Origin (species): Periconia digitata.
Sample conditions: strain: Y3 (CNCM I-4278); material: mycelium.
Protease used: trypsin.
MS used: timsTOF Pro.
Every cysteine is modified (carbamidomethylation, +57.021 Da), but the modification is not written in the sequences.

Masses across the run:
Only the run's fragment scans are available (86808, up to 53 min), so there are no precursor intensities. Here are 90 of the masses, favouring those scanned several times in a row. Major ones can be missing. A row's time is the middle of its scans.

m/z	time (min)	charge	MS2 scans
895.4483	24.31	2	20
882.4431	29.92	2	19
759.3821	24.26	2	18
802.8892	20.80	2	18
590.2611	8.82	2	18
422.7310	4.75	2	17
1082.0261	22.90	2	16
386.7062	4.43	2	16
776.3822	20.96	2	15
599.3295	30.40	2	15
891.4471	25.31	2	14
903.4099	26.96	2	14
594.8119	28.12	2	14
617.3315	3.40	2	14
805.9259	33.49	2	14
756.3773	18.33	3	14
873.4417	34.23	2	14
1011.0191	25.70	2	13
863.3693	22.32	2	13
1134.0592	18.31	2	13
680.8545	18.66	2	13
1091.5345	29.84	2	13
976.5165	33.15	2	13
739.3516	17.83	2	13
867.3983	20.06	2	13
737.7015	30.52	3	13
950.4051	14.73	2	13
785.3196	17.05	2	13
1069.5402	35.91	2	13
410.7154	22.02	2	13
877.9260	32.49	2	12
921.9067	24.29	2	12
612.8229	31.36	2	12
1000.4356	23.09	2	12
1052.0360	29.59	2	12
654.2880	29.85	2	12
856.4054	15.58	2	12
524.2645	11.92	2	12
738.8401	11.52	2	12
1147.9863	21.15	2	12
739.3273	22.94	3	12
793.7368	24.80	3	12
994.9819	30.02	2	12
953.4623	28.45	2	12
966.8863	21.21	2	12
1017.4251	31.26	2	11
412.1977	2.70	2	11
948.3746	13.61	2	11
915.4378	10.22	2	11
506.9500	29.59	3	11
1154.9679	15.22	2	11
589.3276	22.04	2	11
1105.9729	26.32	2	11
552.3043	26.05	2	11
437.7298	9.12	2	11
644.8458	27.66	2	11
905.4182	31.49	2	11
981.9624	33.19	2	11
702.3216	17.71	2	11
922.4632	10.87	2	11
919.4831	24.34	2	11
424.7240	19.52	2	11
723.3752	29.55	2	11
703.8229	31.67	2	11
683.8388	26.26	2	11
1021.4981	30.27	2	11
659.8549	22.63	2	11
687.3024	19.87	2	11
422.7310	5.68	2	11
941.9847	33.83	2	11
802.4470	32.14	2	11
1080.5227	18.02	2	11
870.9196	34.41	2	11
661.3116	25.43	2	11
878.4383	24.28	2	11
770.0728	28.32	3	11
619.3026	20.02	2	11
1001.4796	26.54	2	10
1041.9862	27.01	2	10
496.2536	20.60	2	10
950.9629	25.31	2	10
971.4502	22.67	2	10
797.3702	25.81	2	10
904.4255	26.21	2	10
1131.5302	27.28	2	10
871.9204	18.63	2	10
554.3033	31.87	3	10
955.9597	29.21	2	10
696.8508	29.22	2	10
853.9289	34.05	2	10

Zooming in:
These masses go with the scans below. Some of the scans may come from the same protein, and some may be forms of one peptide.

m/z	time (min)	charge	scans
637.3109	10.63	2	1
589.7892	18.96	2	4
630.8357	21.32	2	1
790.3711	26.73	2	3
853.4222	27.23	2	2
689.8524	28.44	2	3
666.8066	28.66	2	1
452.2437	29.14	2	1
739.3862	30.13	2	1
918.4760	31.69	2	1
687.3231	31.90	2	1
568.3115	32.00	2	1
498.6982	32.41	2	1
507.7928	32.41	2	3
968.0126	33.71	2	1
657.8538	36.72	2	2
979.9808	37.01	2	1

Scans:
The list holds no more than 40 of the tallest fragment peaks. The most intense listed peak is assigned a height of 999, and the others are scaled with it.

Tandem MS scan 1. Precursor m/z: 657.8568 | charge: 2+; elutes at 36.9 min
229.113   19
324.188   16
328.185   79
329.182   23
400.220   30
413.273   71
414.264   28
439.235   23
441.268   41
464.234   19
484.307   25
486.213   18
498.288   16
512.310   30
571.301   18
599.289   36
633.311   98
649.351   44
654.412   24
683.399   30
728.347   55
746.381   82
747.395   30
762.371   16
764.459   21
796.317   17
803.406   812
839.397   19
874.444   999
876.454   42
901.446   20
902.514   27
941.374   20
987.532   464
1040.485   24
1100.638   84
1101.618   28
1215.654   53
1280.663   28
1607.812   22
Marked peaks: 633.311 (y5); 746.381 (y6 +L); 803.406 (y7 +G); 874.444 (y8 +A); 987.532 (y9 +I); 1100.638 (y10 +I); 1215.654 (y11 +D); 328.185 (b3 +VDI); 441.268 (b4 +I); 512.310 (b5 +A); 413.273 (a4); 484.307 (a5); 649.351 (precursor-NH3^2)
Potential peptides:
1) VDIIAGLEDIEK	0.99
From: Tail specific protease domain-containing protein (PDIGIT_LOCUS2772, A0A9W4U5P7)

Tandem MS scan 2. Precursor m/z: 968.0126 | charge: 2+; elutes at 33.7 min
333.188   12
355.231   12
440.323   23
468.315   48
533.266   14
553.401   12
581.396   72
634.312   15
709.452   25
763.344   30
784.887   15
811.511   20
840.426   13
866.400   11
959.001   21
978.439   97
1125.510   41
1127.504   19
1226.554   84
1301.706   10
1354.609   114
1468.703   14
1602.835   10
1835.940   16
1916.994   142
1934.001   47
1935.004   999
Marked peaks: 333.188 (y3 +SAR); 533.266 (y5 +AE); 634.312 (y6 +T); 763.344 (y7 +E); 978.439 (y9 +NT); 1125.510 (y10 +F); 1226.554 (y11 +T); 1354.609 (y12 +Q); 840.426 (y15^2 +LVI); 1835.940 (y17 +GV); 468.315 (b5); 581.396 (b6 +I); 709.452 (b7 +Q); 1301.706 (b12); 1602.835 (b15 +TAE); 440.323 (a5); 553.401 (a6); 959.001 (precursor-H2O^2); 1935.004 (precursor)
Potential peptides:
1) VGVLVIQTFNTETAESAR	0.99
From: Tail specific protease domain-containing protein (PDIGIT_LOCUS2772, A0A9W4U5P7)

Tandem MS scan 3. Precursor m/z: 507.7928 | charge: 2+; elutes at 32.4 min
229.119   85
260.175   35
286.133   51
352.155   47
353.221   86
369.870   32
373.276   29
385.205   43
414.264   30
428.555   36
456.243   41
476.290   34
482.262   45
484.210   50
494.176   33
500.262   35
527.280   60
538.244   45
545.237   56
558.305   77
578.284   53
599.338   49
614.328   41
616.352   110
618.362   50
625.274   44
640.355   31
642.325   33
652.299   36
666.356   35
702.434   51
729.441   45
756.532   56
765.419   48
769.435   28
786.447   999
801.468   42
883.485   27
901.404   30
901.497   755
Marked peaks: none made
Potential peptides: no confident match

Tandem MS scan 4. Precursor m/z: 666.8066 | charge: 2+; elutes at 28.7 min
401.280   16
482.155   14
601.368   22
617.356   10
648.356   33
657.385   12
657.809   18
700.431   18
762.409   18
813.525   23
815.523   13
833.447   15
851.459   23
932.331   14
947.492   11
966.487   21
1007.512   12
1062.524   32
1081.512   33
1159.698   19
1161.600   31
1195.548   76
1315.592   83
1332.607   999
Marked peaks: 401.280 (y3 +LLR); 617.356 (y5 +TD); 851.459 (y7 +SF); 966.487 (y8 +D); 1081.512 (y9 +D); 1195.548 (y10 +N); 482.155 (b4); 932.331 (b8); 833.447 (y7-H2O); 657.809 (precursor-H2O^2); 1332.607 (precursor)
Potential peptides:
1) HNDDSFTDLLR	0.99
From: Tail specific protease domain-containing protein (PDIGIT_LOCUS2772, A0A9W4U5P7)

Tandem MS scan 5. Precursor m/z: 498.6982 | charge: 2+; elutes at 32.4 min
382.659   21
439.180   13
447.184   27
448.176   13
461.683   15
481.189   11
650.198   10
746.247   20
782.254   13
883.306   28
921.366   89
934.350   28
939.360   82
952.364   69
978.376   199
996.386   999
Marked peaks: none made
Potential peptides: no reliable match

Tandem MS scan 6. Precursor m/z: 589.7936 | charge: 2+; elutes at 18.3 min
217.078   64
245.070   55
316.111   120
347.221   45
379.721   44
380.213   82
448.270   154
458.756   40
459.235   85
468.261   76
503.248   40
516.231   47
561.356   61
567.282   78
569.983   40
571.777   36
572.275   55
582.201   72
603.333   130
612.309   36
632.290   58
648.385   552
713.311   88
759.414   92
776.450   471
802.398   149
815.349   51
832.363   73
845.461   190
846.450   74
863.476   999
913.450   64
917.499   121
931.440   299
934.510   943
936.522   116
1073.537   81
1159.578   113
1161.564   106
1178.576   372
Marked peaks: 347.221 (y3 +SLK); 448.270 (y4 +T); 561.356 (y5 +I); 648.385 (y6 +S); 776.450 (y7 +Q); 863.476 (y8 +S); 934.510 (y9 +A); 245.070 (b2 +DE); 316.111 (b3 +A); 832.363 (b8); 759.414 (y7-NH3); 379.721 (y7-H2O^2); 380.213 (y7-NH3^2); 845.461 (y8-H2O); 846.450 (y8-NH3); 917.499 (y9-NH3); 458.756 (y9-H2O^2); 713.311 (b7-H2O); 217.078 (a2); 1178.576 (precursor)
Potential peptides:
1) DEASQSITSLK	0.99
From: Tail specific protease domain-containing protein (PDIGIT_LOCUS2772, A0A9W4U5P7)

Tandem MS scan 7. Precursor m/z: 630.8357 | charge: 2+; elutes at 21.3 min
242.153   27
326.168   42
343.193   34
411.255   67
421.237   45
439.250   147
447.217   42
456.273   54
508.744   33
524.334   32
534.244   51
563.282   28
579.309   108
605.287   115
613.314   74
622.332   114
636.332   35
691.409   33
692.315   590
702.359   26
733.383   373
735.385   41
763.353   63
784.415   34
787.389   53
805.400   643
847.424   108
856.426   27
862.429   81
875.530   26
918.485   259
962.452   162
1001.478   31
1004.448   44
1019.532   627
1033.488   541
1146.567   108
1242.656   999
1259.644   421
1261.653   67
Marked peaks: 447.217 (y4); 534.244 (y5 +S); 605.287 (y6 +A); 692.315 (y7 +S); 805.400 (y8 +I); 918.485 (y9 +L); 1019.532 (y10 +T); 242.153 (b2 +QI); 343.193 (b3 +T); 456.273 (b4 +L); 787.389 (y8-H2O); 326.168 (b3-NH3); 439.250 (b4-NH3); 622.332 (precursor-NH3^2)
Potential peptides:
1) QITLISASQDGK	0.99
From: Tail specific protease domain-containing protein (PDIGIT_LOCUS2772, A0A9W4U5P7)
Looks chimeric with: ILADNPGPSFTK [z=2] - 579.309 (y5); 636.332 (y6); 733.383 (y7); 847.424 (y8); 962.452 (y9); 1033.488 (y10); 1146.567 (y11)

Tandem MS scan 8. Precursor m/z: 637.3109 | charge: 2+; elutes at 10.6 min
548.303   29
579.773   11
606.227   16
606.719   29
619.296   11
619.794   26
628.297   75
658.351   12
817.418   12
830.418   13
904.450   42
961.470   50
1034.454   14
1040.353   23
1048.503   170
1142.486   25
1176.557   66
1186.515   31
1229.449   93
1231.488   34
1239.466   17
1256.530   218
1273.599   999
Marked peaks: 548.303 (y6); 904.450 (y9 +PMQ); 961.470 (y10 +G); 1048.503 (y11 +S); 1176.557 (y12 +Q); 658.351 (y7-H2O); 579.773 (y12-H2O^2)
Potential peptides:
1) PQSGPMQSVGGTK	0.90
From: Tail specific protease domain-containing protein (PDIGIT_LOCUS2772, A0A9W4U5P7)

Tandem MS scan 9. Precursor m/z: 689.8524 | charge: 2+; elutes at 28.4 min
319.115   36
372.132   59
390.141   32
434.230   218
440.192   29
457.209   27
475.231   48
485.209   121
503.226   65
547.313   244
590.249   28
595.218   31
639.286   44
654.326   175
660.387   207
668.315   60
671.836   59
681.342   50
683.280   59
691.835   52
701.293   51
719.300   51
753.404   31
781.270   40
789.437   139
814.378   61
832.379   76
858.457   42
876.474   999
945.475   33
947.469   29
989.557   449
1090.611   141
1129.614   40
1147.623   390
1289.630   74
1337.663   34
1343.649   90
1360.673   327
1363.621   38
Marked peaks: 434.230 (y4); 547.313 (y5 +I); 660.387 (y6 +L); 789.437 (y7 +E); 876.474 (y8 +S); 989.557 (y9 +I); 1090.611 (y10 +T); 1147.623 (y11 +G); 654.326 (y12^2 +C); 390.141 (b4); 503.226 (b5 +I); 590.249 (b6 +S); 719.300 (b7 +E); 832.379 (b8 +L); 945.475 (b9 +I); 858.457 (y8-H2O); 1129.614 (y11-H2O); 1289.630 (y12-H2O); 372.132 (b4-H2O); 485.209 (b5-H2O); 701.293 (b7-H2O); 814.378 (b8-H2O); 475.231 (a5); 681.342 (precursor-NH3^2)
Potential peptides:
1) ACGTISELIGTTR	0.99
From: Tail specific protease domain-containing protein (PDIGIT_LOCUS2772, A0A9W4U5P7)

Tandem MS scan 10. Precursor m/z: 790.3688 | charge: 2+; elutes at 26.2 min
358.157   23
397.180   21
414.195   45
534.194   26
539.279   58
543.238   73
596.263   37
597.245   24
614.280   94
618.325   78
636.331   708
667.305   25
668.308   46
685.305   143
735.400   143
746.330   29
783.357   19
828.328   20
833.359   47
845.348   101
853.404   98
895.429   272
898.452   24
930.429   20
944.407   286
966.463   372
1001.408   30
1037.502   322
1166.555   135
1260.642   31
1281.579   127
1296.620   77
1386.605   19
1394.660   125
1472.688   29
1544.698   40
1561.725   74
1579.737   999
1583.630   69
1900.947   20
Marked peaks: 539.279 (y5); 636.331 (y6 +P); 735.400 (y7 +V); 895.429 (y8 +C); 966.463 (y9 +A); 1037.502 (y10 +A); 1166.555 (y11 +E); 1281.579 (y12 +D); 1394.660 (y13 +L); 414.195 (b4); 543.238 (b5 +E); 614.280 (b6 +A); 685.305 (b7 +A); 845.348 (b8 +C); 944.407 (b9 +V); 618.325 (y6-H2O); 596.263 (b6-H2O); 597.245 (b6-NH3); 667.305 (b7-H2O); 1579.737 (precursor); 358.157 (int(LDE))
Potential peptides:
1) GQLDEAACVPGSFTK	0.99
From: Tail specific protease domain-containing protein (PDIGIT_LOCUS2772, A0A9W4U5P7)

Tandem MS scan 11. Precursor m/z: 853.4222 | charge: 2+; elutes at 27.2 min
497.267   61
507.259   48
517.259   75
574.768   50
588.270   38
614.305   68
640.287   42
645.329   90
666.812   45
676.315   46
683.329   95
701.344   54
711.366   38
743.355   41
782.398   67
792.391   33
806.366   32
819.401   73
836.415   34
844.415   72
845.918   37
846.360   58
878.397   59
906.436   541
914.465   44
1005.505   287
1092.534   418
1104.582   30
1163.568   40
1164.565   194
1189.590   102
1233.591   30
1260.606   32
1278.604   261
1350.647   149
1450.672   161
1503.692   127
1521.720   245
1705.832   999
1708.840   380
Marked peaks: 645.329 (y5); 792.391 (y6 +F); 906.436 (y7 +N); 1005.505 (y8 +V); 1092.534 (y9 +S); 1163.568 (y10 +A); 1278.604 (y11 +D); 1450.672 (y13 +TA); 1521.720 (y14 +A); 614.305 (b7); 701.344 (b8 +S); 914.465 (b10 +VN); 1189.590 (b12 +FQ); 1260.606 (y11-H2O); 666.812 (y12-NH3^2); 1503.692 (y14-H2O); 683.329 (b8-H2O); 782.398 (b9-H2O); 844.415 (precursor-H2O^2); 1705.832 (precursor)
Potential peptides:
1) AIATADASVNFQDNIR	0.99
From: Tail specific protease domain-containing protein (PDIGIT_LOCUS2772, A0A9W4U5P7)

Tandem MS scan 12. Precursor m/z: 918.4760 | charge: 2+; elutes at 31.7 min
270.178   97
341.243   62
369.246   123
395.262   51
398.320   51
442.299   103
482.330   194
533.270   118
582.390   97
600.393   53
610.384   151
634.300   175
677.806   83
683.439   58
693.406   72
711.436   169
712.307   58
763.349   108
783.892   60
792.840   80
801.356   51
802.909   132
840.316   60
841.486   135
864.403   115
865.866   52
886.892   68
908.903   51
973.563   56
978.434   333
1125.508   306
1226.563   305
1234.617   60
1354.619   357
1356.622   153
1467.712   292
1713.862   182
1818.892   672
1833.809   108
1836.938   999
Against scan 2, the neutral mass is about 99.07 Da lighter. Shared peaks include scan 2's y5, y6, y7, y9, y10, y11 and y12. Moved by the same mass: that scan's b5 to 369.246 (b4 here), b6 to 482.330 (b5 here), b7 to 610.384 (b6 here).
Marked peaks: 533.270 (y5); 634.300 (y6 +T); 763.349 (y7 +E); 864.403 (y8 +T); 978.434 (y9 +N); 1125.508 (y10 +F); 1226.563 (y11 +T); 1354.619 (y12 +Q); 677.806 (y12^2); 1467.712 (y13 +I); 783.892 (y14^2 +V); 270.178 (b3 +GVL); 369.246 (b4 +V); 482.330 (b5 +I); 610.384 (b6 +Q); 711.436 (b7 +T); 841.486 (b8-NH3); 582.390 (a6); 683.439 (a7)
Potential peptides:
1) GVLVIQTFNTETAESAR	0.99
From: Tail specific protease domain-containing protein (PDIGIT_LOCUS2772, A0A9W4U5P7)

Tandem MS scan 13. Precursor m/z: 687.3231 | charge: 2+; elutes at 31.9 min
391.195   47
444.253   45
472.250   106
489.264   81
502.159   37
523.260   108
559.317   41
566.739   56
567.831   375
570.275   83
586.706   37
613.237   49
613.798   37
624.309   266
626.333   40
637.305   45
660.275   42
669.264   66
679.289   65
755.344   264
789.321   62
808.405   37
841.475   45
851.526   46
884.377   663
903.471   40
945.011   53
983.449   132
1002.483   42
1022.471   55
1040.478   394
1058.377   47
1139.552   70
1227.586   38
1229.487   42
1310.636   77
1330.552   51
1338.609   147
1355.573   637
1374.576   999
Marked peaks: 523.260 (y5); 624.309 (y6 +T); 755.344 (y7 +M); 884.377 (y8 +E); 983.449 (y9 +V); 1040.478 (y10 +G); 1139.552 (y11 +V); 570.275 (y11^2); 613.798 (y12^2 +S); 391.195 (b4); 1022.471 (y10-H2O); 472.250 (b5-H2O)
Potential peptides:
1) FSVGVEMTGFGSR	0.99
From: Tail specific protease domain-containing protein (PDIGIT_LOCUS2772, A0A9W4U5P7)

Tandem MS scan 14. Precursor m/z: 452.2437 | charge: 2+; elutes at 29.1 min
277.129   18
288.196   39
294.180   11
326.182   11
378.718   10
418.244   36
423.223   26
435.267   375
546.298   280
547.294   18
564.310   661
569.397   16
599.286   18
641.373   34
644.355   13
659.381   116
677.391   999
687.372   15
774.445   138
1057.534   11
Marked peaks: 435.267 (y3 +FLR); 564.310 (y4 +E); 677.391 (y5 +L); 774.445 (y6 +P); 418.244 (y3-NH3); 546.298 (y4-H2O); 547.294 (y4-NH3); 659.381 (y5-H2O); 378.718 (y6-H2O^2)
Potential peptides:
1) EPLEFLR	0.50
2) EPIEFIR	0.50
The sequence fits with Ile and with Leu.
From: Tail specific protease domain-containing protein (PDIGIT_LOCUS2772, A0A9W4U5P7)

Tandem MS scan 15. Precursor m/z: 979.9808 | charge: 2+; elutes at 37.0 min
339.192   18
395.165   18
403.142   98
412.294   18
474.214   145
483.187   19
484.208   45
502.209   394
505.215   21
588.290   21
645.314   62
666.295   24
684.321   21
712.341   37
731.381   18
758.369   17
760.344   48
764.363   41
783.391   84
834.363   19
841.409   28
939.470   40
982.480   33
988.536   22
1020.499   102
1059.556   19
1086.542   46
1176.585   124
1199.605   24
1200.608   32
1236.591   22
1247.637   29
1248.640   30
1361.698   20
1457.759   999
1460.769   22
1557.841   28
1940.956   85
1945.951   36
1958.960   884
Marked peaks: 588.290 (y6); 645.314 (y7 +G); 760.344 (y8 +D); 1020.499 (y10 +FI); 1176.585 (y12 +GV); 1247.637 (y13 +A); 1457.759 (y15 +PL); 403.142 (b4); 502.209 (b5 +V); 712.341 (b7 +PL); 783.391 (b8 +A); 939.470 (b10 +GV); 1086.542 (b11 +F); 474.214 (y5-NH3); 484.208 (b5-H2O); 1958.960 (precursor); 1248.640 (y13 M+1)
Potential peptides:
1) SAEDVPLAGVFIDGPEGTGK	0.90
From: Tail specific protease domain-containing protein (PDIGIT_LOCUS2772, A0A9W4U5P7)

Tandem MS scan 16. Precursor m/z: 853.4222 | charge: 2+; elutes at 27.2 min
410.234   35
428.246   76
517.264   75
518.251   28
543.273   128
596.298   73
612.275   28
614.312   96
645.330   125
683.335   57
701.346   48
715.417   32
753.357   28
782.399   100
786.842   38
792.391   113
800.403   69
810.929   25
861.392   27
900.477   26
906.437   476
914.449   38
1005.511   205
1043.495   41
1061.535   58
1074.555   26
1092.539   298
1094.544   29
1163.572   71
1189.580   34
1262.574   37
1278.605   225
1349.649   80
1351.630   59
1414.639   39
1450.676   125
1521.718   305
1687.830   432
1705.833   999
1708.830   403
Same precursor as scan 11 and at about the same time. The peaks in common include that scan's y6, y7, y8, y9, y10, y11, y13 and y14.
Marked peaks: 517.264 (y4); 645.330 (y5 +Q); 792.391 (y6 +F); 906.437 (y7 +N); 1005.511 (y8 +V); 1092.539 (y9 +S); 1163.572 (y10 +A); 1278.605 (y11 +D); 1349.649 (y12 +A); 1450.676 (y13 +T); 1521.718 (y14 +A); 428.246 (b5); 543.273 (b6 +D); 614.312 (b7 +A); 701.346 (b8 +S); 800.403 (b9 +V); 914.449 (b10 +N); 1061.535 (b11 +F); 1189.580 (b12 +Q); 410.234 (b5-H2O); 596.298 (b7-H2O); 683.335 (b8-H2O); 782.399 (b9-H2O); 1043.495 (b11-H2O); 1705.833 (precursor)
Potential peptides:
1) AIATADASVNFQDNIR	0.99
From: Tail specific protease domain-containing protein (PDIGIT_LOCUS2772, A0A9W4U5P7)

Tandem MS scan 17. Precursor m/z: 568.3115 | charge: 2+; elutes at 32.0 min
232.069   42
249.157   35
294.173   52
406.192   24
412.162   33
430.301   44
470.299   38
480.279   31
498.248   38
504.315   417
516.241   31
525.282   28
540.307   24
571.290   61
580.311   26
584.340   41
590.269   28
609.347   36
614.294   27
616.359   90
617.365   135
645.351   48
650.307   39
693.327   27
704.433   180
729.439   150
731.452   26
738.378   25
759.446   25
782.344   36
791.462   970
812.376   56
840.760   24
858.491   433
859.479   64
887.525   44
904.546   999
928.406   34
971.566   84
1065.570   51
Marked peaks: 504.315 (y4); 704.433 (y6 +SI); 791.462 (y7 +S); 904.546 (y8 +L); 887.525 (y8-NH3); 614.294 (b6-H2O)
Potential peptides:
1) ACLSSIPIFK	0.75
2) something unlisted	0.25
From: Tail specific protease domain-containing protein (PDIGIT_LOCUS2772, A0A9W4U5P7), if the peptide is right

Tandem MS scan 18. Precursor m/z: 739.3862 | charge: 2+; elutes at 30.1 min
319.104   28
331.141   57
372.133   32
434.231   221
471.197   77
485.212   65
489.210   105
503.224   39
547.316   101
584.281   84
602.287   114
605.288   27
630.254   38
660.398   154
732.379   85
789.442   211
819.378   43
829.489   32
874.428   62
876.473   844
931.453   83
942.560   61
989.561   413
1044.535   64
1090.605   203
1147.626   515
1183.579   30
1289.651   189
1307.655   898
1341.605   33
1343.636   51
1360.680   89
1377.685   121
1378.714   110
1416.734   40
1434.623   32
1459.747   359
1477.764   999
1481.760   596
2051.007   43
Compared with scan 9, the neutral mass is about 99.07 Da heavier. Shared peaks include that scan's y4, y5, y6, y7, y8, y9, y10 and y11. Moved by the same mass: that scan's b4 to 489.210 (b5 here), b5 to 602.287 (b6 here), b8 to 931.453 (b9 here), b9 to 1044.535 (b10 here).
Marked peaks: 434.231 (y4); 547.316 (y5 +I); 660.398 (y6 +L); 789.442 (y7 +E); 876.473 (y8 +S); 989.561 (y9 +I); 1090.605 (y10 +T); 1147.626 (y11 +G); 1307.655 (y12 +C); 331.141 (b3 +VAC); 489.210 (b5 +GT); 602.287 (b6 +I); 931.453 (b9 +SEL); 1044.535 (b10 +I); 1289.651 (y12-H2O); 1360.680 (y13-H2O); 471.197 (b5-H2O); 584.281 (b6-H2O); 1477.764 (precursor); 319.104 (int(CGT))
Potential peptides:
1) VACGTISELIGTTR	0.99
From: Tail specific protease domain-containing protein (PDIGIT_LOCUS2772, A0A9W4U5P7)

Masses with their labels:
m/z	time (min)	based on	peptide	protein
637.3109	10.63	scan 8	PQSGPMQSVGGTK	Tail specific protease domain-containing protein (A0A9W4U5P7)
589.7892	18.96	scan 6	DEASQSITSLK	Tail specific protease domain-containing protein (A0A9W4U5P7)
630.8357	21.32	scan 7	QITLISASQDGK	Tail specific protease domain-containing protein (A0A9W4U5P7)
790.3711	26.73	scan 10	GQLDEAACVPGSFTK	Tail specific protease domain-containing protein (A0A9W4U5P7)
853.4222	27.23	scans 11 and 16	AIATADASVNFQDNIR	Tail specific protease domain-containing protein (A0A9W4U5P7)
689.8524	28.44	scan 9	ACGTISELIGTTR	Tail specific protease domain-containing protein (A0A9W4U5P7)
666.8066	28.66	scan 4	HNDDSFTDLLR	Tail specific protease domain-containing protein (A0A9W4U5P7)
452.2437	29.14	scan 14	EPLEFLR (I or L uncertain)	Tail specific protease domain-containing protein (A0A9W4U5P7)
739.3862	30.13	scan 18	VACGTISELIGTTR	Tail specific protease domain-containing protein (A0A9W4U5P7)
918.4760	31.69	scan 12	GVLVIQTFNTETAESAR	Tail specific protease domain-containing protein (A0A9W4U5P7)
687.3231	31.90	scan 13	FSVGVEMTGFGSR	Tail specific protease domain-containing protein (A0A9W4U5P7)
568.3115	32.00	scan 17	ACLSSIPIFK (uncertain)	Tail specific protease domain-containing protein (A0A9W4U5P7), if the peptide is right
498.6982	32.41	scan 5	unknown	-
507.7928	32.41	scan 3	unknown	-
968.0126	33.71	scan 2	VGVLVIQTFNTETAESAR	Tail specific protease domain-containing protein (A0A9W4U5P7)
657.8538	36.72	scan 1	VDIIAGLEDIEK	Tail specific protease domain-containing protein (A0A9W4U5P7)
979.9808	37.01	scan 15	SAEDVPLAGVFIDGPEGTGK	Tail specific protease domain-containing protein (A0A9W4U5P7)

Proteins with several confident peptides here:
- Scans 1, 2, 4, 6, 7, 8, 9, 10, 11, 12, 13, 14, 15, 16 and 18: 14 peptides of Tail specific protease domain-containing protein (PDIGIT_LOCUS2772, A0A9W4U5P7). These scans cover residues 47-60, 83-93, 117-128, 175-186, 217-223, 350-387, 498-508, 522-534, 581-593, 633-648 and 695-709 of its 772 residues. Scan 17 may belong here too.